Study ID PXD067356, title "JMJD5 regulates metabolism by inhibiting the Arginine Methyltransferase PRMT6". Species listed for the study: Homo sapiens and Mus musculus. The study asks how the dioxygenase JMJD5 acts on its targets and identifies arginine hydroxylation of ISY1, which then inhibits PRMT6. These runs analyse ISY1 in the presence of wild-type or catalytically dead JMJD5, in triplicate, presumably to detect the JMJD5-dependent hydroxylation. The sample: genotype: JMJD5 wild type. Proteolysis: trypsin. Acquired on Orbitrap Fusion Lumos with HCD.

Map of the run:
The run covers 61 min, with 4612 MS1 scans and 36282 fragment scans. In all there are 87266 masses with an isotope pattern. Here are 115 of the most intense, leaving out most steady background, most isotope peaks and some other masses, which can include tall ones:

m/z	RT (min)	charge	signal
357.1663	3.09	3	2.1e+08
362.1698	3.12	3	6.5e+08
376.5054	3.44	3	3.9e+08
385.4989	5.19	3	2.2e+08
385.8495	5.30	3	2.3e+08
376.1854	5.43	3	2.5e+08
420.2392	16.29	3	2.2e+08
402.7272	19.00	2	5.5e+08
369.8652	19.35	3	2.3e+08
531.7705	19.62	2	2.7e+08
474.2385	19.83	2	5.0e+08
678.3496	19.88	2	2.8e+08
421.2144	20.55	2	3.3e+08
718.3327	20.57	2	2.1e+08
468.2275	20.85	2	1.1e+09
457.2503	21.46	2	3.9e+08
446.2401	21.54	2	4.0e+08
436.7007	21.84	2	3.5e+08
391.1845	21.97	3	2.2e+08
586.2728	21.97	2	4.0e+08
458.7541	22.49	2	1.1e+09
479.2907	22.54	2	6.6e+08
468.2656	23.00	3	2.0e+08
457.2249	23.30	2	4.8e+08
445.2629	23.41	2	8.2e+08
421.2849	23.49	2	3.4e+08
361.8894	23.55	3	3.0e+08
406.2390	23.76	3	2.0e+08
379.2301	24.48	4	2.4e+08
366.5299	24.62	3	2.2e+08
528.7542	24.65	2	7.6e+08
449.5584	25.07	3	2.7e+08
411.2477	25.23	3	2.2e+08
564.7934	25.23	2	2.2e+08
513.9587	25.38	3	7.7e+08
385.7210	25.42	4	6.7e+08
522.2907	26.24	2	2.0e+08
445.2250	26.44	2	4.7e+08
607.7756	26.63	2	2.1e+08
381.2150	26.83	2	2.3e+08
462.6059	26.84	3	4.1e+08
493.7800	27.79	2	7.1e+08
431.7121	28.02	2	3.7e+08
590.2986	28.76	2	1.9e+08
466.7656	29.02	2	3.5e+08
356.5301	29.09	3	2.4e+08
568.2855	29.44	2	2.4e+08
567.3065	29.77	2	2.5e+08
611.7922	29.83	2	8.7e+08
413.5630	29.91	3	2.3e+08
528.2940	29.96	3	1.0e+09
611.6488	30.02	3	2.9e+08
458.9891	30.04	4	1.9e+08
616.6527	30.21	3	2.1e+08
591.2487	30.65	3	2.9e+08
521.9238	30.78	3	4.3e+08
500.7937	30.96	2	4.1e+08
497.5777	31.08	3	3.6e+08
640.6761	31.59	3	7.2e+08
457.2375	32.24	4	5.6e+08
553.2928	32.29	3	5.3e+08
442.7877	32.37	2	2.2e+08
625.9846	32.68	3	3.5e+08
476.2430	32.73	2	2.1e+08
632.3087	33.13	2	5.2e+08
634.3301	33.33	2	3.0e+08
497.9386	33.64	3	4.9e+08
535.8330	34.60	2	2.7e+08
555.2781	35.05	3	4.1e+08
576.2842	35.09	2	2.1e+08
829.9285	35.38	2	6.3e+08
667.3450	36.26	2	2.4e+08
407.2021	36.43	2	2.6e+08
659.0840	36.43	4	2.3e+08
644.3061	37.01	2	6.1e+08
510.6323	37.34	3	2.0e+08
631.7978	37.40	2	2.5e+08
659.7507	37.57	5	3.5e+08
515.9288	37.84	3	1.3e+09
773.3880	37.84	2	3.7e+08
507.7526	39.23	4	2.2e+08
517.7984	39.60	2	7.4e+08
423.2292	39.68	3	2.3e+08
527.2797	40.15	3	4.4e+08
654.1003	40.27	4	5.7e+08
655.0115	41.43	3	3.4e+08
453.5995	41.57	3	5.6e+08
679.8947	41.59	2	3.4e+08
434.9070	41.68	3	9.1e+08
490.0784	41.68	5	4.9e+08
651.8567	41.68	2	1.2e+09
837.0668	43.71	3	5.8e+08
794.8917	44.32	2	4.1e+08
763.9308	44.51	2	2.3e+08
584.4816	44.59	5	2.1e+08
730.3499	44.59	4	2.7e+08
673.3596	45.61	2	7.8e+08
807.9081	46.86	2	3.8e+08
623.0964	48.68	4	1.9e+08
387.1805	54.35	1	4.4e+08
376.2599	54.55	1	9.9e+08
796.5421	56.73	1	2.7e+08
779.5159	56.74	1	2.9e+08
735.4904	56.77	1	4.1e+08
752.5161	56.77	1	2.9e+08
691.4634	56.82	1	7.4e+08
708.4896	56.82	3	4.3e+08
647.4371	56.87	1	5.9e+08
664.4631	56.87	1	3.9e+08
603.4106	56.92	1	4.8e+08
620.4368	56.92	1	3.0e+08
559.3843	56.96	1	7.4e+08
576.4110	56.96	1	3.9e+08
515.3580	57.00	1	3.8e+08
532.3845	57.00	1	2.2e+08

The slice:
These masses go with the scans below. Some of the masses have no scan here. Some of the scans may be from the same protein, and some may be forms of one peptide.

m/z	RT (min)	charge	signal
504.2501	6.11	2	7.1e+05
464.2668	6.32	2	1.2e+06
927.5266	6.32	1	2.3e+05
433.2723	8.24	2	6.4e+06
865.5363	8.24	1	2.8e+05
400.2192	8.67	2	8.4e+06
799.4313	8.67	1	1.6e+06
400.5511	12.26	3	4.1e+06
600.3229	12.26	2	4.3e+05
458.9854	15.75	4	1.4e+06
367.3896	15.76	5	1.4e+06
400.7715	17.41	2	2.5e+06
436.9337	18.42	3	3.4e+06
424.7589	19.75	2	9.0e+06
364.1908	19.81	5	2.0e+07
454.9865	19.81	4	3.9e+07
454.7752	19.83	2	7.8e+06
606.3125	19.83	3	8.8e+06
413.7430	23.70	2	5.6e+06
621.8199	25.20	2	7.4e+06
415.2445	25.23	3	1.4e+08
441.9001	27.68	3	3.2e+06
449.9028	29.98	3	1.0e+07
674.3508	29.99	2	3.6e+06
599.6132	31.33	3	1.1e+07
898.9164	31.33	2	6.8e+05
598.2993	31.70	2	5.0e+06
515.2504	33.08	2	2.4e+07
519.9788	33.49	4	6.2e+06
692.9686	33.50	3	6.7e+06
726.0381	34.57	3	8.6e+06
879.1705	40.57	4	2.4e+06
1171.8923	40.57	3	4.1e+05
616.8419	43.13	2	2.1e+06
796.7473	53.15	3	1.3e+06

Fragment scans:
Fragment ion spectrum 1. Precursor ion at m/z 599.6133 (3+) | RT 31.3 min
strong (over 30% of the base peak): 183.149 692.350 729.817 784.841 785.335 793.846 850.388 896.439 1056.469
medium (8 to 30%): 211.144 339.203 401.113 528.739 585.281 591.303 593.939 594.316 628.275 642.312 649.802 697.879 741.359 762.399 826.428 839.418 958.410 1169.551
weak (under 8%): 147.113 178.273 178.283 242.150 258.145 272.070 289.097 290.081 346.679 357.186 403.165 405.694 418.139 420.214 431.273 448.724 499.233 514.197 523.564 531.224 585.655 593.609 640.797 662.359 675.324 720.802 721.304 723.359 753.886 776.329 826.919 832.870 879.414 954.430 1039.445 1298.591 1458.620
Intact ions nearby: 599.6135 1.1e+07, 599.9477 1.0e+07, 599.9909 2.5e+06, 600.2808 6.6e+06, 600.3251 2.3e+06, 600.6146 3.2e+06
Labelled peaks:
147.113,y1 +K
431.273,y3 +RQ
591.303,y4 +C[+57.0215]
692.350,y5 +T
346.679,y5²⁺
839.418,y6 +F
420.214,y6²⁺
896.439,y7 +G
448.724,y7²⁺
1056.469,y8 +C[+57.0215]
528.739,y8²⁺
1169.551,y9 +I
585.281,y9²⁺
1298.591,y10 +E
649.802,y10²⁺
1458.620,y11 +C[+57.0215]
729.817,y11²⁺
793.846,y12²⁺ +Q
850.388,y13²⁺ +L
211.144,b2 +PL
339.203,b3 +Q
499.233,b4 +C[+57.0215]
628.275,b5 +E
741.359,b6 +I
958.410,b8 +C[+57.0215]G
258.145,y2-NH3
675.324,y5-NH3
879.414,y7-NH3
1039.445,y8-NH3
640.797,y10-H2O²⁺
721.304,y11-NH3²⁺
784.841,y12-H2O²⁺
785.335,y12-NH3²⁺
183.149,a2
593.609,parent-H2O³⁺
593.939,parent-NH3³⁺
242.150,internal-LQ
272.070,internal-C[+57.0215]E-H2O
289.097,internal-QC[+57.0215]
290.081,internal-C[+57.0215]E
403.165,internal-C[+57.0215]EI
418.139,internal-QC[+57.0215]E
531.224,internal-LQC[+57.0215]E
Call: PLQC[+57.0215]EIC[+57.0215]GFTC[+57.0215]RQK - almost certain, 99%
From: E3 ubiquitin-protein ligase ZFP91 (ZFP91, Q96JP5) (or a close relative)

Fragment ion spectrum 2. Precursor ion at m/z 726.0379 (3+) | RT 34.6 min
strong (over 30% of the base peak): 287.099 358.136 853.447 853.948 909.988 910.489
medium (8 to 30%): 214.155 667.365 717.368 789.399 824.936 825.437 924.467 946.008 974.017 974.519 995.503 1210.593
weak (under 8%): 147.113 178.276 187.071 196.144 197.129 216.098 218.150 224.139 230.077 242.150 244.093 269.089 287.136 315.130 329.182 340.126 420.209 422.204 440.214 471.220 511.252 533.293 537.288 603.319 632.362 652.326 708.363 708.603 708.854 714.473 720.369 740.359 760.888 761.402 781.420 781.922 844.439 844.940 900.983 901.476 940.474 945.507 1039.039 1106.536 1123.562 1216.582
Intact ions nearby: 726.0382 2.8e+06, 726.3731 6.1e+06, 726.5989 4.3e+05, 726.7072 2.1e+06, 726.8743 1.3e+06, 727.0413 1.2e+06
Labelled peaks:
147.113,y1 +K
218.150,y2 +A
714.473,y6
667.365,y11²⁺
781.420,y13²⁺ +LD
824.936,y14²⁺ +S
853.447,y15²⁺ +G
909.988,y16²⁺ +I
945.507,y17²⁺ +A
974.017,y18²⁺ +G
230.077,b2 +[+43.0058]-GE
287.099,b3 +G
358.136,b4 +A
471.220,b5 +I
844.439,y15-H2O²⁺
844.940,y15-NH3²⁺
900.983,y16-H2O²⁺
901.476,y16-NH3²⁺
269.089,b3-H2O
340.126,b4-H2O
720.369,parent-NH3³⁺
187.071,internal-EG
242.150,internal-GAI
329.182,internal-AIGS
781.922,y13²⁺ isotope
825.437,y14²⁺ isotope
853.948,y15²⁺ isotope
910.489,y16²⁺ isotope
946.008,y17²⁺ isotope
974.519,y18²⁺ isotope
Call: [+43.0058]-GEGAIGSLDYTPEERRALAK - highly likely, 85%
From: Ubiquitin-conjugating enzyme E2 J1 (UBE2J1, Q9Y385)

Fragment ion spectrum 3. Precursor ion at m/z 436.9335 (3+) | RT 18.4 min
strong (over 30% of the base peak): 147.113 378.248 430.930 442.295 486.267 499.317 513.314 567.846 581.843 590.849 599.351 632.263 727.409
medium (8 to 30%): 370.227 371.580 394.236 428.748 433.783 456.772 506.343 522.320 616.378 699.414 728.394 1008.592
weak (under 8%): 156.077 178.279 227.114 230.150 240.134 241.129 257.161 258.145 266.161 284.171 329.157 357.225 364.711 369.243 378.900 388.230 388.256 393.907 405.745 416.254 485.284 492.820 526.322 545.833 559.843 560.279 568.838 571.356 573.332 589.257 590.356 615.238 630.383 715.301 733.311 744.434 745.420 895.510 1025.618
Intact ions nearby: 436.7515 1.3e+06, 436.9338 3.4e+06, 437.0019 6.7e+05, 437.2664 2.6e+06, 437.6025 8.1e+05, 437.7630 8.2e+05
Labelled peaks:
147.113,y1 +K
284.171,y2 +H
369.243,y6²⁺
526.322,y9²⁺ +VQS
357.225,b3 +TRV
485.284,b4 +Q
364.711,b6²⁺ +SR
456.772,b8²⁺ +LA
1025.618,b9 +L
513.314,b9²⁺
581.843,b10²⁺ +H
266.161,y2-H2O
241.129,b2-NH3
895.510,b8-NH3
1008.592,b9-NH3
573.332,b10-NH3²⁺
430.930,parent-H2O³⁺
Call: TRVQSRLALHK - almost certain, 99%
From: THO complex subunit 5 (THOC5, Q13769)

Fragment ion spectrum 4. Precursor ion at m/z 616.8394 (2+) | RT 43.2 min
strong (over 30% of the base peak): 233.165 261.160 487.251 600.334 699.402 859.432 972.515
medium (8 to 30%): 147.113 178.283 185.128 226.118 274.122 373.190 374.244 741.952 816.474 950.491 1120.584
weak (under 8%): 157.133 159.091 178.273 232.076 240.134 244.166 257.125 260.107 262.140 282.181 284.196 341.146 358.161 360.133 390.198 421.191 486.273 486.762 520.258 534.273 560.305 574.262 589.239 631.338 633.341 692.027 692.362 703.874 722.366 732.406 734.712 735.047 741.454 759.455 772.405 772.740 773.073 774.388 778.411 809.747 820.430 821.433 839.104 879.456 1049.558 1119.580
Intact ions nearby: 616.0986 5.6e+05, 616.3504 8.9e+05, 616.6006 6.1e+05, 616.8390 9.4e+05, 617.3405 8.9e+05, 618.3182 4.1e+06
Labelled peaks:
147.113,y1 +K
262.140,y2 +D
390.198,y3 +Q
487.251,y4 +P
600.334,y5 +L
699.402,y6 +V
859.432,y7 +C[+57.0215]
972.515,y8 +L
486.762,y8²⁺
1119.580,y9 +F
261.160,b2 +LF
374.244,b3 +L
534.273,b4 +C[+57.0215]
633.341,b5 +V
233.165,a2
226.118,internal-PQ
260.107,internal-C[+57.0215]V
274.122,internal-LC[+57.0215]
341.146,internal-PQD
373.190,internal-LC[+57.0215]V
421.191,internal-FLC[+57.0215]
486.273,internal-LC[+57.0215]VL
520.258,internal-FLC[+57.0215]V
Call: LFLC[+57.0215]VLPQDK - almost certain, 99%
From: TBC1 domain family member 5 (TBC1D5, Q92609)

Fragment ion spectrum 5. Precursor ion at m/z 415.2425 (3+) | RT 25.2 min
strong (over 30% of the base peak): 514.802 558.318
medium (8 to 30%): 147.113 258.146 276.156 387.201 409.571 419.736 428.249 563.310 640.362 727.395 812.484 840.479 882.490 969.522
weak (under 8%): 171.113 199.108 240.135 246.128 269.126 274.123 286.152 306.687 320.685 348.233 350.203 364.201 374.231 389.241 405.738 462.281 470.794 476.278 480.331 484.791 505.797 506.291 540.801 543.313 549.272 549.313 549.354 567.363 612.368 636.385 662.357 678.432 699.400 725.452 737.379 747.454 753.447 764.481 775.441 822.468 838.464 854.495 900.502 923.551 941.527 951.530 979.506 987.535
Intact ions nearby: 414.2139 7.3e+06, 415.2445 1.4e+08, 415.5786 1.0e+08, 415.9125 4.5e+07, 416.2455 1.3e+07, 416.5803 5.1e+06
Labelled peaks:
147.113,y1 +K
276.156,y2 +E
389.241,y3 +I
549.272,y4 +C[+57.0215]
662.357,y5 +L
775.441,y6 +L
514.802,y8²⁺ +PR
558.318,y9²⁺ +S
348.233,b6²⁺
428.249,b7²⁺ +C[+57.0215]
484.791,b8²⁺ +I
549.313,b9²⁺ +E
258.146,y2-H2O
505.797,y8-H2O²⁺
506.291,y8-NH3²⁺
199.108,b2-NH3
678.432,b6-NH3
838.464,b7-NH3
419.736,b7-NH3²⁺
476.278,b8-NH3²⁺
540.801,b9-NH3²⁺
409.571,parent-NH3³⁺
246.128,internal-LC[+57.0215]-CO
274.123,internal-LC[+57.0215]
480.331,internal-PRLL
543.313,internal-RLLC[+57.0215]
640.362,internal-PRLLC[+57.0215]
753.447,internal-PRLLC[+57.0215]I
Call: KSPRLLC[+57.0215]IEK - highly likely, 90%
From: E3 ubiquitin-protein ligase ZFP91 (ZFP91, Q96JP5)

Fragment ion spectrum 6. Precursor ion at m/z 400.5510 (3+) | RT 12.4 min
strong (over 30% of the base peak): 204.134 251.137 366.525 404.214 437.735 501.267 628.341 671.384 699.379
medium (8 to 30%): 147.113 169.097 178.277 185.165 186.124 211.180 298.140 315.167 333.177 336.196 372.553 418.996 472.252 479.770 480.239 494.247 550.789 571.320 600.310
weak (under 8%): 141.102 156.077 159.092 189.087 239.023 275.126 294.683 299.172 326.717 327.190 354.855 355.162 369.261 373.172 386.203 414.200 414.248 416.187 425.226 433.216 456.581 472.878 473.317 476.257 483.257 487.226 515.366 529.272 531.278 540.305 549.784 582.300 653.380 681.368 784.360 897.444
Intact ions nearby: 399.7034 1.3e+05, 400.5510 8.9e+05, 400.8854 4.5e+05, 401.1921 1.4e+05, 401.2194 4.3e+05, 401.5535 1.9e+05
Labelled peaks:
147.113,y1 +K
204.134,y2 +G
333.177,y3 +E
404.214,y4 +A
501.267,y5 +P
251.137,y5²⁺
315.167,y7²⁺ +GA
494.247,y10²⁺ +RSD
550.789,y11²⁺ +I
369.261,b3 +VIR
571.320,b5 +SD
628.341,b6 +G
699.379,b7 +A
186.124,y2-H2O
386.203,y4-H2O
483.257,y5-H2O
681.368,b7-H2O
185.165,a2
671.384,a7
141.102,internal-AP-CO
169.097,internal-AP
298.140,internal-PAE
355.162,internal-PAEG
416.187,internal-RSDG
472.252,internal-IRSD
Call: VIRSDGAPAEGK - almost certain, 99%
From: THO complex subunit 5 (THOC5, Q13769)

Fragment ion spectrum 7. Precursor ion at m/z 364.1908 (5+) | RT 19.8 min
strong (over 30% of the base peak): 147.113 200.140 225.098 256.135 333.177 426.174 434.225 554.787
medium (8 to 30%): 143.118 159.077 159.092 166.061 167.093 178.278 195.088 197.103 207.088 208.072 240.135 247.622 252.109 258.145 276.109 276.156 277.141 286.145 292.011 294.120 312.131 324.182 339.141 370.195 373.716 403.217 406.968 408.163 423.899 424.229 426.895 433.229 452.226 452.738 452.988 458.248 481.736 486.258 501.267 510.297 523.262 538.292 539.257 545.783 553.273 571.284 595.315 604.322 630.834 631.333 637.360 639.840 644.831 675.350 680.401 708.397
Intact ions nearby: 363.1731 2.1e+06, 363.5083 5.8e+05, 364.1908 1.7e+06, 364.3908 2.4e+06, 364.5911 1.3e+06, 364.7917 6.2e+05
Labelled peaks:
147.113,y1 +K
276.156,y2 +E
333.177,y3 +G
167.093,y3²⁺
434.225,y4 +T
571.284,y5 +H
286.145,y5²⁺
486.258,y8²⁺ +RMI
554.787,y9²⁺ +H
370.195,y9³⁺
604.322,y10²⁺ +V
403.217,y10³⁺
639.840,y11²⁺ +A
426.895,y11³⁺
312.131,b3 +SSH
426.174,b4 +N
539.257,b5 +L
258.145,y2-H2O
553.273,y5-H2O
277.141,y5-H2O²⁺
545.783,y9-H2O²⁺
595.315,y10-H2O²⁺
630.834,y11-H2O²⁺
631.333,y11-NH3²⁺
294.120,b3-H2O
408.163,b4-H2O
159.077,internal-TG
197.103,internal-SH-CO
207.088,internal-SH-H2O
225.098,internal-SH
252.109,internal-HN
339.141,internal-SHN
452.226,internal-SHNL
538.292,internal-HRMI
Call: SSHNLAVHRMIHTGEK - almost certain, 98%
From: E3 ubiquitin-protein ligase ZFP91 (ZFP91, Q96JP5)

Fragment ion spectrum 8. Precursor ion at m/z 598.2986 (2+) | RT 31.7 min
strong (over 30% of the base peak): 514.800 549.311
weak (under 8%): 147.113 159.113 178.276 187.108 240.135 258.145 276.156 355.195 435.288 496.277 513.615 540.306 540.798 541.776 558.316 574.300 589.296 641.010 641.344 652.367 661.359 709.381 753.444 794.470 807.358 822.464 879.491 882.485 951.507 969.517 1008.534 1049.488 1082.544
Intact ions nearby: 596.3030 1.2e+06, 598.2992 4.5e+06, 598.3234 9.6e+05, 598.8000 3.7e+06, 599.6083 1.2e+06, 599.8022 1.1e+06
Compared with scan 5, this peptide measures about 48.12 Da lighter. Recurring here: scan 5's y1, y2 and y8²⁺.
Labelled peaks:
147.113,y1 +K
276.156,y2 +E
514.800,y8²⁺
807.358,b6
1049.488,b8 +IE
258.145,y2-H2O
709.381,b6-H3PO4
355.195,b6-H3PO4²⁺
822.464,b7-H3PO4
951.507,b8-H3PO4
549.311,parent-H3PO4²⁺
589.296,parent-H2O²⁺
753.444,internal-PRLLC[+57.0215]I
Call: S[+79.9663]PRLLC[+57.0215]IEK - almost certain, 98%
From: E3 ubiquitin-protein ligase ZFP91 (ZFP91, Q96JP5)

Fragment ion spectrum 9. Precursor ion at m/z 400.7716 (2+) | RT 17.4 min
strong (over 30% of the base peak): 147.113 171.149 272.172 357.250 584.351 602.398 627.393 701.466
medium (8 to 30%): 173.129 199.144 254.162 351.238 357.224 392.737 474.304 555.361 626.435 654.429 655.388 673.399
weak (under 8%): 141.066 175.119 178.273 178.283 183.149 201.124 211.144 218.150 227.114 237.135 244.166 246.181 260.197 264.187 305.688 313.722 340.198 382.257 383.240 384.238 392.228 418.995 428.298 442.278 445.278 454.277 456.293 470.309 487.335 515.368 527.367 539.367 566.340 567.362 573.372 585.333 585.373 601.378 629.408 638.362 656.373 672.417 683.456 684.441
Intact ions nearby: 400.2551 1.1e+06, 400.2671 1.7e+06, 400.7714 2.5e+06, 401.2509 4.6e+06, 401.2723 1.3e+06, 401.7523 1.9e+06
Labelled peaks:
147.113,y1 +K
246.181,y2 +V
515.368,y4 +RL
602.398,y5 +S
701.466,y6 +V
351.238,y6²⁺
199.144,b2 +VV
442.278,b4 +SR
555.361,b5 +L
654.429,b6 +V
585.373,y5-NH3
683.456,y6-H2O
684.441,y6-NH3
171.149,a2
527.367,a5
626.435,a6
456.293,internal-VSRL
Call: VVSRLVK - almost certain, 99%
From: THO complex subunit 5 (THOC5, Q13769)
Likely also present: SLRLNAK, charge 2, m/z 401.25; its peaks: b2 201.124, y2 218.150, b3 357.224, y4 445.278, b4 470.309, b5 584.351, y5 601.378, b6 655.388

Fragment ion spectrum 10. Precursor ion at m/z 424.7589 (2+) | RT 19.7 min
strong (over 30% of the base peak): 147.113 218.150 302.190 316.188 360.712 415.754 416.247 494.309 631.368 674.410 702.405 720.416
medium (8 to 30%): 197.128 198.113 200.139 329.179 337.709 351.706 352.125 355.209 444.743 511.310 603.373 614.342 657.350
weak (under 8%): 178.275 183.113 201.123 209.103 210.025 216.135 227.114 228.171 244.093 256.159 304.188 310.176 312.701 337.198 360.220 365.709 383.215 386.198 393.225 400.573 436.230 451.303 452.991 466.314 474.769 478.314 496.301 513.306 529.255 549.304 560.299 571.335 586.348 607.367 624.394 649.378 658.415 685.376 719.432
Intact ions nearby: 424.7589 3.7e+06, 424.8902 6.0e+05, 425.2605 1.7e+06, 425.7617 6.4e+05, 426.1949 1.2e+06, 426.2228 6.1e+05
Labelled peaks:
147.113,y1 +K
218.150,y2 +A
355.209,y3 +H
511.310,y4 +R
256.159,y4²⁺
624.394,y5 +L
312.701,y5²⁺
494.309,b4
631.368,b5 +H
316.188,b5²⁺
702.405,b6 +A
351.706,b6²⁺
200.139,y2-H2O
201.123,y2-NH3
337.198,y3-H2O
607.367,y5-NH3
304.188,y5-NH3²⁺
614.342,b5-NH3
685.376,b6-NH3
197.128,a2
466.314,a4
603.373,a5
674.410,a6
415.754,parent-H2O²⁺
416.247,parent-NH3²⁺
209.103,internal-HA
Call: [-17.0265]-QLLRHAK - almost certain, 99%
From: E3 ubiquitin-protein ligase ZFP91 (ZFP91, Q96JP5)

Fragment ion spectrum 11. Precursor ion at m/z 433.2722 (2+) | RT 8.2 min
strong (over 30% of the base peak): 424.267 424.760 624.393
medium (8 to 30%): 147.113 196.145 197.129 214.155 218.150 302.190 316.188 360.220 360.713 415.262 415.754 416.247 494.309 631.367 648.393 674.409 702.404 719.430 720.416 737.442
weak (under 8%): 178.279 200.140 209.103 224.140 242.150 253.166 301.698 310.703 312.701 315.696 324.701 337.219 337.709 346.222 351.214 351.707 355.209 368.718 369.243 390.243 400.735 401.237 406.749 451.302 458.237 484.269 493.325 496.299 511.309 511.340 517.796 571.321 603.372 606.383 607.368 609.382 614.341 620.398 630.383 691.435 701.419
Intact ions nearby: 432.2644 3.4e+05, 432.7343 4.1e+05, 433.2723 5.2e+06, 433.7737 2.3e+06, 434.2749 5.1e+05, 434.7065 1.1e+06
Relative to scan 10, the neutral mass is about 17.03 Da heavier. The peaks in common include scan 10's y1, y2, y3, y4, y5 and y5²⁺. Moved by the same mass, divided by the ion's charge: that scan's b4 to 511.340, b5 to 648.393, b5²⁺ to 324.701, b6 to 719.430, b6²⁺ to 360.220.
Labelled peaks:
147.113,y1 +K
218.150,y2 +A
355.209,y3 +H
511.309,y4 +R
624.393,y5 +L
312.701,y5²⁺
369.243,y6²⁺ +L
242.150,b2 +QL
511.340,b4 +LR
648.393,b5 +H
324.701,b5²⁺
719.430,b6 +A
360.220,b6²⁺
200.140,y2-H2O
607.368,y5-NH3
224.140,b2-H2O
493.325,b4-H2O
494.309,b4-NH3
630.383,b5-H2O
631.367,b5-NH3
315.696,b5-H2O²⁺
316.188,b5-NH3²⁺
701.419,b6-H2O
702.404,b6-NH3
351.214,b6-H2O²⁺
351.707,b6-NH3²⁺
214.155,a2
620.398,a5
691.435,a6
424.267,parent-H2O²⁺
424.760,parent-NH3²⁺
209.103,internal-HA
Call: QLLRHAK - almost certain, 99%
From: E3 ubiquitin-protein ligase ZFP91 (ZFP91, Q96JP5)

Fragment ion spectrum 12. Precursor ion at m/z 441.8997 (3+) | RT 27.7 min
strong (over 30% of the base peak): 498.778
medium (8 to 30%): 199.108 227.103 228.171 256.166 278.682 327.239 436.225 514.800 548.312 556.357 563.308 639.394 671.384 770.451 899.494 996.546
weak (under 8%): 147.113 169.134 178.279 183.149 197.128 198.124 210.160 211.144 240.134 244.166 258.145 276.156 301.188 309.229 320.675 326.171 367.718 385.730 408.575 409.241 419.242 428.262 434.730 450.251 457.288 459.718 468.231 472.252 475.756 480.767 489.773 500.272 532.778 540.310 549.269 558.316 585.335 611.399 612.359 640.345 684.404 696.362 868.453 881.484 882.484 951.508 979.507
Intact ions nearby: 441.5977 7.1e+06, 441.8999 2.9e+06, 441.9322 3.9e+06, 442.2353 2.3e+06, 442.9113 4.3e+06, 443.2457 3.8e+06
Labelled peaks:
147.113,y1 +K
276.156,y2 +E
549.269,y4 +C[+57.0215]I
514.800,y8²⁺
468.231,b7²⁺
258.145,y2-H2O
198.124,b2-H3PO4
419.242,b7-H3PO4²⁺
459.718,b7-NH3²⁺
540.310,b9-H3PO4²⁺
409.241,parent-H3PO4³⁺
436.225,parent-NH3³⁺
Call: KS[+79.9663]PRLLC[+57.0215]IEK - less likely, 35%
From: E3 ubiquitin-protein ligase ZFP91 (ZFP91, Q96JP5), if the peptide is right

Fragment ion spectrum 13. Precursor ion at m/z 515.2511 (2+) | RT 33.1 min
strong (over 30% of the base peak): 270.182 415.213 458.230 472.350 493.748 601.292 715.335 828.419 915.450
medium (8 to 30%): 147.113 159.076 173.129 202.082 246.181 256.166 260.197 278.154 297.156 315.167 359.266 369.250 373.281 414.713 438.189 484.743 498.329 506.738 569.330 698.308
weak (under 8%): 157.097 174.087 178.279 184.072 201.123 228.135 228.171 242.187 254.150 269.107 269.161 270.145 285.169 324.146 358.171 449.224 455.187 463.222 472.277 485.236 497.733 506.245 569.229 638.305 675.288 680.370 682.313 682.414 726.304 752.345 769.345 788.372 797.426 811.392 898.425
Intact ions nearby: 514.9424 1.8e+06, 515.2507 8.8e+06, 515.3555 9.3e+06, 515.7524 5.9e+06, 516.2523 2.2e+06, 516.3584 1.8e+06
Labelled peaks:
147.113,y1 +K
278.154,y2 +M
415.213,y3 +H
601.292,y4 +W
715.335,y5 +N
358.171,y5²⁺
828.419,y6 +L
414.713,y6²⁺
915.450,y7 +S
458.230,y7²⁺
202.082,b2 +[+43.0058]-AS
315.167,b3 +L
752.345,b6 +NWH
698.308,y5-NH3
811.392,y6-NH3
898.425,y7-NH3
449.224,y7-H2O²⁺
184.072,b2-H2O
297.156,b3-H2O
174.087,a2
506.245,parent-H2O²⁺
506.738,parent-NH3²⁺
173.129,internal-SL-CO
201.123,internal-SL
228.135,internal-LN
269.107,internal-HM
324.146,internal-WH
438.189,internal-NWH
455.187,internal-WHM
569.229,internal-NWHM
Call: [+43.0058]-ASLNWHMK - highly likely, 85%
From: E3 ubiquitin-protein ligase ZFP91 (ZFP91, Q96JP5) (or a close relative)

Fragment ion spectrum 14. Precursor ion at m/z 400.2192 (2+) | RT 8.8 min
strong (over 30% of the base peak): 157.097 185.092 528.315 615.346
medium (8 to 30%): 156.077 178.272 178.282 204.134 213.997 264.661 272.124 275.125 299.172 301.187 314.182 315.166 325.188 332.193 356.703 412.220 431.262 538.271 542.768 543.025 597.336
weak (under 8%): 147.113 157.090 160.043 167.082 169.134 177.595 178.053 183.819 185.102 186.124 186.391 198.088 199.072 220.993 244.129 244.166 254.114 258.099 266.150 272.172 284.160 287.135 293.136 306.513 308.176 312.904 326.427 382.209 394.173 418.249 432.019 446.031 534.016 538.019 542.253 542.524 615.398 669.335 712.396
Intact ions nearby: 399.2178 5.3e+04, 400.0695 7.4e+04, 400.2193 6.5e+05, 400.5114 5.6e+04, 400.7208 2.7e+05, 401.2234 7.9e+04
Labelled peaks:
147.113,y1 +K
204.134,y2 +G
332.193,y3 +Q
431.262,y4 +V
528.315,y5 +P
264.661,y5²⁺
615.346,y6 +S
308.176,y6²⁺
712.396,y7 +P
356.703,y7²⁺
185.092,b2 +SP
272.124,b3 +S
186.124,y2-H2O
314.182,y3-H2O
315.166,y3-NH3
597.336,y6-H2O
299.172,y6-H2O²⁺
167.082,b2-H2O
254.114,b3-H2O
157.097,a2
244.129,a3
266.150,internal-SPV-H2O
284.160,internal-SPV
325.188,internal-PVQ
382.209,internal-PVQG
412.220,internal-SPVQ
Call: SPSPVQGK - almost certain, 99%
From: E3 ubiquitin-protein ligase ZFP91 (ZFP91, Q96JP5)

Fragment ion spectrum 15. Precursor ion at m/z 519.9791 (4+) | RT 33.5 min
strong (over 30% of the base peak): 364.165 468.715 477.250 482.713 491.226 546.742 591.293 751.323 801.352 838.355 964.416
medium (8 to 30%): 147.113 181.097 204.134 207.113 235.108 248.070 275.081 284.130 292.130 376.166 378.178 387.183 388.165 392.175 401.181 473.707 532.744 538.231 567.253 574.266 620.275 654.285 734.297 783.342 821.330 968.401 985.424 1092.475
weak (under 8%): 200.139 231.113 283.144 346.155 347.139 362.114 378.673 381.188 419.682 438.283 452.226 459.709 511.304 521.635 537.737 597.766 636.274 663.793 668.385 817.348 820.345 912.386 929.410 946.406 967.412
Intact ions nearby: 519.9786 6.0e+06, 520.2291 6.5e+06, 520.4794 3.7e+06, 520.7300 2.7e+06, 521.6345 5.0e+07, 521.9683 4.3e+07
Labelled peaks:
147.113,y1 +K
204.134,y2 +G
364.165,y3 +C[+57.0215]
477.250,y4 +I
591.293,y5 +N
751.323,y6 +C[+57.0215]
376.166,y6²⁺
838.355,y7 +S
419.682,y7²⁺
985.424,y8 +F
381.188,b3 +KHD
452.226,b4 +A
567.253,b5 +D
284.130,b5²⁺
654.285,b6 +S
801.352,b7 +F
401.181,b7²⁺
964.416,b8 +Y
482.713,b8²⁺
1092.475,b9 +Q
546.742,b9²⁺
620.275,b10²⁺ +F
663.793,b11²⁺ +S
346.155,y3-H2O
347.139,y3-NH3
574.266,y5-NH3
734.297,y6-NH3
820.345,y7-H2O
821.330,y7-NH3
967.412,y8-H2O
968.401,y8-NH3
636.274,b6-H2O
783.342,b7-H2O
392.175,b7-H2O²⁺
946.406,b8-H2O
473.707,b8-H2O²⁺
537.737,b9-H2O²⁺
538.231,b9-NH3²⁺
207.113,internal-SF-CO
235.108,internal-SF
248.070,internal-SC[+57.0215]
275.081,internal-C[+57.0215]N
292.130,internal-YQ
362.114,internal-SC[+57.0215]N
388.165,internal-C[+57.0215]NI
Call: KHDADSFYQFSC[+57.0215]NIC[+57.0215]GK - almost certain, 99%
From: E3 ubiquitin-protein ligase ZFP91 (ZFP91, Q96JP5)

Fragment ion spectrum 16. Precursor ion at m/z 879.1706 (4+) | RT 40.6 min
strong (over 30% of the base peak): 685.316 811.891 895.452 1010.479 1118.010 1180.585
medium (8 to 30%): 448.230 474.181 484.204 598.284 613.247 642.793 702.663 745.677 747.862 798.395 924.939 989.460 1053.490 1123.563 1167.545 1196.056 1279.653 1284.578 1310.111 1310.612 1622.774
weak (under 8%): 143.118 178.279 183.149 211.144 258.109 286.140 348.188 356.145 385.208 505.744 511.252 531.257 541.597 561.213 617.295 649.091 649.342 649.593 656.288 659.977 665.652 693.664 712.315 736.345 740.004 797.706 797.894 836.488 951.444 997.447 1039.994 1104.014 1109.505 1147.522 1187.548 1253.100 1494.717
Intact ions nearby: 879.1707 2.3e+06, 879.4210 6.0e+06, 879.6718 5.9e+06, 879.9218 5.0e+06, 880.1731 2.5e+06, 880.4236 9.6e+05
Labelled peaks:
348.188,y3 +SNK
511.252,y4 +Y
598.284,y5 +S
685.316,y6 +S
798.395,y7 +L
895.452,y8 +P
448.230,y8²⁺
1010.479,y9 +D
505.744,y9²⁺
1123.563,y10 +I
1180.585,y11 +G
1279.653,y12 +V
474.181,b3 +[+42.0106]-MYH
561.213,b4 +S
1147.522,b9
1284.578,b10 +H
642.793,b10²⁺
1494.717,b12 +PL
747.862,b12²⁺
1622.774,b13 +Q
811.891,b13²⁺
541.597,b13³⁺
924.939,b15²⁺ +PE
989.460,b16²⁺ +E
659.977,b16³⁺
1053.490,b17²⁺ +Q
702.663,b17³⁺
1118.010,b18²⁺ +E
745.677,b18³⁺
1167.545,b19²⁺ +V
1196.056,b20²⁺ +G
797.706,b20³⁺
1310.111,b22²⁺ +ID
656.288,b5-H2O
1109.505,b18-NH3²⁺
1187.548,b20-NH3²⁺
183.149,internal-PL-CO
211.144,internal-PL
258.109,internal-EQ
286.140,internal-EVG
356.145,internal-PEE
385.208,internal-VGID
484.204,internal-QPEE
613.247,internal-PEEQE
712.315,internal-PEEQEV
1310.612,b22²⁺ isotope
Call: [+42.0106]-MYHSLSETRHPLQPEEQEVGIDPLSSYSNK - almost certain, 99%
From: TBC1 domain family member 5 (TBC1D5, Q92609)

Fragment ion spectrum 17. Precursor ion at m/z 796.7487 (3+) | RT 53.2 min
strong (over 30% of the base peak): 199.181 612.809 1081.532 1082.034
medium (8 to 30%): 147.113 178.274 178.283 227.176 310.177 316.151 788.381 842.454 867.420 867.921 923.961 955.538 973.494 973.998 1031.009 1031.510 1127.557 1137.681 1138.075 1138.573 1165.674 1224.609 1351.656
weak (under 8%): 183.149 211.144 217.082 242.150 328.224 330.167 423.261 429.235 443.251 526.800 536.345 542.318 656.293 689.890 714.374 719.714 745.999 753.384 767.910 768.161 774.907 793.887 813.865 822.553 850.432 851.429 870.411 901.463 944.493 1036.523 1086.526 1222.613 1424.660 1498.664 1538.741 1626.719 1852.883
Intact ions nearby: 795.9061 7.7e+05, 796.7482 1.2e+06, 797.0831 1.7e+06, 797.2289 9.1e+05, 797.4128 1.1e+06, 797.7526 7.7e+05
Labelled peaks:
147.113,y1 +K
310.177,y2 +Y
423.261,y3 +L
536.345,y4 +L
1036.523,y8
793.887,y12²⁺
867.420,y13²⁺ +F
923.961,y14²⁺ +L
973.494,y15²⁺ +V
1031.009,y16²⁺ +D
1081.532,y17²⁺ +T
1138.075,y18²⁺ +L
227.176,b2 +IL
328.224,b3 +T
443.251,b4 +D
542.318,b5 +V
1852.883,b15
944.493,b8-H2O
1031.510,b17-NH3²⁺
199.181,a2
217.082,internal-TD
242.150,internal-QL
316.151,internal-TDV
330.167,internal-LTD
429.235,internal-LTDV
867.921,y13²⁺ isotope
973.998,y15²⁺ isotope
1082.034,y17²⁺ isotope
1138.573,y18²⁺ isotope
Call: ILTDVLFC[+57.0215]YARENEQLLYK - almost certain, 99%
From: TBC1 domain family member 5 (TBC1D5, Q92609)
Likely also present: LRC[+57.0215]LLADLPLPPELPGGDDLSK, charge 3, m/z 797.10; its peaks: y8 788.381, b7 842.454, y9 901.463, b8 955.538, y11 1127.557, b10 1165.674, y12 1224.609

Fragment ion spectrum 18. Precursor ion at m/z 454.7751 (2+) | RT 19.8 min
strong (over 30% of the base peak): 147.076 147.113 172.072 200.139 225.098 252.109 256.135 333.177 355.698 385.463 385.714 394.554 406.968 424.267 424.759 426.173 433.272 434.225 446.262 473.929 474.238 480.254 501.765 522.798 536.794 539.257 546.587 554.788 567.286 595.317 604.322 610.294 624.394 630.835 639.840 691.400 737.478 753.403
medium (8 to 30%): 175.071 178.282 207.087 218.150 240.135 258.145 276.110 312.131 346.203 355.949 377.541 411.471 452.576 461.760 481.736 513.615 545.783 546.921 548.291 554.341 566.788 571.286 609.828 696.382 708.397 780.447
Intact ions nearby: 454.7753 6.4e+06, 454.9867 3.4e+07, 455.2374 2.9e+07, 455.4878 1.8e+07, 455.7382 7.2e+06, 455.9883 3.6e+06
Relative to scan 11, this peptide measures about 43.01 Da heavier. The peaks in common include scan 11's y1, y2 and y5. Shifted by that mass, divided by the ion's charge: that scan's b4 to 554.341, b5 to 691.400, b5²⁺ to 346.203.
Labelled peaks:
147.113,y1 +K
218.150,y2 +A
624.394,y5 +LRH
737.478,y6 +L
172.072,b1 +[+43.0058]-Q
554.341,b4 +LLR
691.400,b5 +H
346.203,b5²⁺
200.139,y2-H2O
446.262,parent-NH3²⁺
Call: [+43.0058]-QLLRHAK - highly likely, 90%
From: E3 ubiquitin-protein ligase ZFP91 (ZFP91, Q96JP5)

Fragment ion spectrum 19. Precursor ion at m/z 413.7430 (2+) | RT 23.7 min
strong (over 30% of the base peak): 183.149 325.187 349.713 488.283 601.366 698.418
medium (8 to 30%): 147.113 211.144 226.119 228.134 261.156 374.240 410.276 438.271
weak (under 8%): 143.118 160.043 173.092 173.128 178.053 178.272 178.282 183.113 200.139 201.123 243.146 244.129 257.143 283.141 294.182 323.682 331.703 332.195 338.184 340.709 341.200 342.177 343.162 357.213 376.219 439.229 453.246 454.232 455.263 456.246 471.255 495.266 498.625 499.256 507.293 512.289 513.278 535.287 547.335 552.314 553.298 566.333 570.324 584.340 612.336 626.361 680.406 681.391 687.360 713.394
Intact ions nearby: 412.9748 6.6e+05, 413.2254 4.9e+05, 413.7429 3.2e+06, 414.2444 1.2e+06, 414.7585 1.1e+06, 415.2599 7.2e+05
Labelled peaks:
147.113,y1 +K
261.156,y2 +N
374.240,y3 +I
488.283,y4 +N
601.366,y5 +L
698.418,y6 +P
349.713,y6²⁺
226.119,b3 +GAP
453.246,b5 +LN
566.333,b6 +I
243.146,y2-H2O
244.129,y2-NH3
357.213,y3-NH3
471.255,y4-NH3
584.340,y5-NH3
681.391,y6-NH3
341.200,y6-NH3²⁺
183.149,internal-PL-CO
200.139,internal-LN-CO
211.144,internal-PL
228.134,internal-LN
325.187,internal-PLN
342.177,internal-NIN
438.271,internal-PLNI
455.263,internal-LNIN
552.314,internal-PLNIN
Call: GAPLNINK - almost certain, 99%
From: TBC1 domain family member 5 (TBC1D5, Q92609)

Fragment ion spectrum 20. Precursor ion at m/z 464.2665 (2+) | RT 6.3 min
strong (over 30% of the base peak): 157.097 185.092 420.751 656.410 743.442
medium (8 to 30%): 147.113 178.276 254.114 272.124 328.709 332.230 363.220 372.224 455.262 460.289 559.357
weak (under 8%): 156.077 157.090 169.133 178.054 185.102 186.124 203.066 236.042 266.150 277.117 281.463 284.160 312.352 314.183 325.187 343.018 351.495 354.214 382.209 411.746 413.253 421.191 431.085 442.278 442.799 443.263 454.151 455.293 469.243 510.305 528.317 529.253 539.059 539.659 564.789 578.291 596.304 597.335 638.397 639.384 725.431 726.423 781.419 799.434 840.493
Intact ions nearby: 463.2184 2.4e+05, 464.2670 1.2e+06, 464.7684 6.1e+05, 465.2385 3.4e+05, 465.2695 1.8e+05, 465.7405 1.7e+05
Compared with scan 14, the neutral mass is about 128.09 Da heavier. Shared peaks include scan 14's b2, b3 and y1. Moved by the same mass, divided by the ion's charge: scan 14's y2 to 332.230 (y3 here), y3 to 460.289 (y4 here), y4 to 559.357 (y5 here), y5 to 656.410 (y6 here), y5²⁺ to 328.709 (y6²⁺ here).
Labelled peaks:
147.113,y1 +K
332.230,y3 +GK
460.289,y4 +Q
559.357,y5 +V
656.410,y6 +P
328.709,y6²⁺
743.442,y7 +S
372.224,y7²⁺
840.493,y8 +P
420.751,y8²⁺
185.092,b2 +SP
272.124,b3 +S
596.304,b6 +PVQ
781.419,b8 +GK
442.278,y4-H2O
443.263,y4-NH3
639.384,y6-NH3
725.431,y7-H2O
363.220,y7-H2O²⁺
411.746,y8-H2O²⁺
254.114,b3-H2O
578.291,b6-H2O
382.209,b8-H2O²⁺
157.097,a2
455.262,parent-H2O²⁺
186.124,internal-GK
266.150,internal-SPV-H2O
284.160,internal-SPV
314.183,internal-QGK
325.187,internal-PVQ
413.253,internal-VQGK
510.305,internal-PVQGK
Call: SPSPVQGKK - almost certain, 99%
From: E3 ubiquitin-protein ligase ZFP91 (ZFP91, Q96JP5)

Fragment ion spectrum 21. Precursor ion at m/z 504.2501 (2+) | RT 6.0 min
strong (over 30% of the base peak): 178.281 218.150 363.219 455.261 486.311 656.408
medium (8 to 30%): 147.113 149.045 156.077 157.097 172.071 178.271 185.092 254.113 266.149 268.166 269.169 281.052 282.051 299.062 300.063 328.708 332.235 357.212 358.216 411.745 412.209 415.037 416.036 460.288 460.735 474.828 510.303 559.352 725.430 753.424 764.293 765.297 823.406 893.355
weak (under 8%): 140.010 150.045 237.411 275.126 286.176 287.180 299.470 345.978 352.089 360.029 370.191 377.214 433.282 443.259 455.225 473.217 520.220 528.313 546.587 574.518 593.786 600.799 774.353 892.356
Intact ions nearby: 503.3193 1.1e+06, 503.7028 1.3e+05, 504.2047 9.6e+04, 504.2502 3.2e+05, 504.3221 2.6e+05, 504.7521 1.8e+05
Compared with scan 20, the neutral mass is about 79.97 Da heavier. Shared peaks include scan 20's b2, y1, y3, y4, y5, y6 and y6²⁺. Moved by the same mass, divided by the ion's charge: scan 20's b3 to 352.089, y7 to 823.406, y7²⁺ to 412.209, y8²⁺ to 460.735.
Labelled peaks:
147.113,y1 +K
332.235,y3 +GK
460.288,y4 +Q
559.352,y5 +V
656.408,y6 +P
328.708,y6²⁺
823.406,y7 +S[+79.9663]
412.209,y7²⁺
460.735,y8²⁺ +P
185.092,b2 +SP
352.089,b3 +S[+79.9663]
443.259,y4-NH3
725.430,y7-H3PO4
363.219,y7-H3PO4²⁺
411.745,y8-H3PO4²⁺
254.113,b3-H3PO4
157.097,a2
455.261,parent-H3PO4²⁺
510.303,internal-PVQGK
Call: SPS[+79.9663]PVQGKK - almost certain, 99%
From: E3 ubiquitin-protein ligase ZFP91 (ZFP91, Q96JP5)

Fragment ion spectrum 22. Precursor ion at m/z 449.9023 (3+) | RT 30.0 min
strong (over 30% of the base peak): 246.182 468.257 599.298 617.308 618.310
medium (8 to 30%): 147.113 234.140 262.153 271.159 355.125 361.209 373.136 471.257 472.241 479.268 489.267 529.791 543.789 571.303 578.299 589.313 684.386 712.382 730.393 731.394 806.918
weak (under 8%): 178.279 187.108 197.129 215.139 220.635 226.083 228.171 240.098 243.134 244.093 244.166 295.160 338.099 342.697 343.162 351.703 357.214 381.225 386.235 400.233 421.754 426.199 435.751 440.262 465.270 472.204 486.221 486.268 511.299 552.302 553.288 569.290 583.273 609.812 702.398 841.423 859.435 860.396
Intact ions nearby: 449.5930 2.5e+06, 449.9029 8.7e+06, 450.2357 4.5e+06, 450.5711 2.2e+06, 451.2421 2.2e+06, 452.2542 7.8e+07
Labelled peaks:
147.113,y1 +K
246.182,y2 +V
361.209,y3 +D
489.267,y4 +Q
618.310,y5 +E
731.394,y6 +I
553.288,y9²⁺ +RSM
243.134,b2 +EL
486.268,b4 +RS
617.308,b5 +M
730.393,b6 +I
859.435,b7 +E
228.171,y2-H2O
471.257,y4-H2O
472.241,y4-NH3
381.225,b3-H2O
468.257,b4-H2O
599.298,b5-H2O
712.382,b6-H2O
841.423,b7-H2O
215.139,a2
589.313,a5
702.398,a6
244.093,internal-QD
343.162,internal-QDV
355.125,internal-EQD-H2O
373.136,internal-EQD
472.204,internal-EQDV
486.221,internal-IEQD
Call: ELRSMIEQDVK - almost certain, 99%
From: TBC1 domain family member 5 (TBC1D5, Q92609)

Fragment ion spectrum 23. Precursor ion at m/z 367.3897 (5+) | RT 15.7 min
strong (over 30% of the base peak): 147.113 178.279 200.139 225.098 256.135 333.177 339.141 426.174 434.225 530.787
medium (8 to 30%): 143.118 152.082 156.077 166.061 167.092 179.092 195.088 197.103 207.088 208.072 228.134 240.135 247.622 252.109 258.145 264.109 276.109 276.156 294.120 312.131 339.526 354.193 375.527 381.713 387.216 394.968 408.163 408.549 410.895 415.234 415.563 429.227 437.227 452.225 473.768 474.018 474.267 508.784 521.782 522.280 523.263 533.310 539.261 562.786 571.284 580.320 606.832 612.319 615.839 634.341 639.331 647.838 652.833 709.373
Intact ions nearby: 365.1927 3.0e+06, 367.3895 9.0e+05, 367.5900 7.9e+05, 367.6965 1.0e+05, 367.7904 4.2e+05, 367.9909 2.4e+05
Compared with scan 7, the neutral mass is about 15.99 Da heavier. Shared peaks include scan 7's b4, b5, y1, y2, y3, y3²⁺, y4 and y5. Shifted by that mass, divided by the ion's charge: scan 7's y9²⁺ to 562.786, y9³⁺ to 375.527, y10²⁺ to 612.319, y10³⁺ to 408.549, y11²⁺ to 647.838.
Labelled peaks:
147.113,y1 +K
276.156,y2 +E
333.177,y3 +G
167.092,y3²⁺
434.225,y4 +T
571.284,y5 +H
562.786,y9²⁺
375.527,y9³⁺
612.319,y10²⁺ +V
408.549,y10³⁺
647.838,y11²⁺ +A
312.131,b3 +SSH
426.174,b4 +N
539.261,b5 +L
258.145,y2-H2O
530.787,y9-CH4SO²⁺
580.320,y10-CH4SO²⁺
615.839,y11-CH4SO²⁺
639.331,y11-NH3²⁺
294.120,b3-H2O
408.163,b4-H2O
339.141,internal-SHN
452.225,internal-SHNL
Call: SSHNLAVHRM[+15.9949]IHTGEK - highly likely, 85%; alternatively SSHNLAVH[+15.9949]RMIHTGEK - less likely, 10%
From: E3 ubiquitin-protein ligase ZFP91 (ZFP91, Q96JP5)

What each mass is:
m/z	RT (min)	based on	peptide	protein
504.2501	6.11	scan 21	SPS[+79.9663]PVQGKK	ZFP91
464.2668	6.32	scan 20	SPSPVQGKK	ZFP91
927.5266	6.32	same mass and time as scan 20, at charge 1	SPSPVQGKK	ZFP91
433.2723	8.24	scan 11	QLLRHAK	ZFP91
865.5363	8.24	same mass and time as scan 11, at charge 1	QLLRHAK	ZFP91
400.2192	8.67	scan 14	SPSPVQGK	ZFP91
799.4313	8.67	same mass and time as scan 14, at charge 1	SPSPVQGK	ZFP91
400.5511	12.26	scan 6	VIRSDGAPAEGK	THOC5
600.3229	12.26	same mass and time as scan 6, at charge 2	VIRSDGAPAEGK	THOC5
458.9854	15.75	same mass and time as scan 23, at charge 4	SSHNLAVHRM[+15.9949]IHTGEK (site uncertain)	ZFP91
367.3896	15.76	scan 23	SSHNLAVHRM[+15.9949]IHTGEK (site uncertain)	ZFP91
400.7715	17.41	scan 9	VVSRLVK	THOC5
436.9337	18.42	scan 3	TRVQSRLALHK	THOC5
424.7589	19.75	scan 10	[-17.0265]-QLLRHAK	ZFP91
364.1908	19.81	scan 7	SSHNLAVHRMIHTGEK	ZFP91
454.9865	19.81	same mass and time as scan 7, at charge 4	SSHNLAVHRMIHTGEK	ZFP91
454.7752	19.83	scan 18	[+43.0058]-QLLRHAK	ZFP91
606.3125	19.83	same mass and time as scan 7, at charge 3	SSHNLAVHRMIHTGEK	ZFP91
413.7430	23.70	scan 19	GAPLNINK	TBC1D5
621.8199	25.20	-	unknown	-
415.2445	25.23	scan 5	KSPRLLC[+57.0215]IEK	ZFP91
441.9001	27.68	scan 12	KS[+79.9663]PRLLC[+57.0215]IEK (only a guess)	ZFP91, if the peptide is right
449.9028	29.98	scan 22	ELRSMIEQDVK	TBC1D5
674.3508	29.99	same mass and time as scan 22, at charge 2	ELRSMIEQDVK	TBC1D5
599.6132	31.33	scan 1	PLQC[+57.0215]EIC[+57.0215]GFTC[+57.0215]RQK	ZFP91 (or a close relative)
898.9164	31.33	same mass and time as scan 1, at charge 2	PLQC[+57.0215]EIC[+57.0215]GFTC[+57.0215]RQK	ZFP91 (or a close relative)
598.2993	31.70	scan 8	S[+79.9663]PRLLC[+57.0215]IEK	ZFP91
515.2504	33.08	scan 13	[+43.0058]-ASLNWHMK	ZFP91 (or a close relative)
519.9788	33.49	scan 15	KHDADSFYQFSC[+57.0215]NIC[+57.0215]GK	ZFP91
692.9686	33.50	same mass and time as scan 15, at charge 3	KHDADSFYQFSC[+57.0215]NIC[+57.0215]GK	ZFP91
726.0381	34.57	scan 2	[+43.0058]-GEGAIGSLDYTPEERRALAK	UBE2J1
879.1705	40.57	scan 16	[+42.0106]-MYHSLSETRHPLQPEEQEVGIDPLSSYSNK	TBC1D5
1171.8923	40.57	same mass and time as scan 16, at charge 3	[+42.0106]-MYHSLSETRHPLQPEEQEVGIDPLSSYSNK	TBC1D5
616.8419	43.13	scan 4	LFLC[+57.0215]VLPQDK	TBC1D5
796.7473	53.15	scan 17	ILTDVLFC[+57.0215]YARENEQLLYK	TBC1D5

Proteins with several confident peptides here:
- Scans 1, 5, 7, 8, 10, 11, 13, 14, 15, 18, 20, 21 and 23: 9 peptides of E3 ubiquitin-protein ligase ZFP91 (ZFP91, Q96JP5). These scans cover residues 101-118, 358-364 and 383-437 of its 570 residues. 2 of the peptides could also come from a close relative. Scan 12 may belong here too.
- Scans 3, 6 and 9: 3 peptides of THO complex subunit 5 (THOC5, Q13769). These scans cover residues 13-24, 481-491 and 515-521 of its 683 residues.
- Scans 4, 16, 17, 19 and 22: 5 peptides of TBC1 domain family member 5 (TBC1D5, Q92609). These scans cover residues 1-30, 93-102, 158-168, 185-203 and 449-456 of its 795 residues.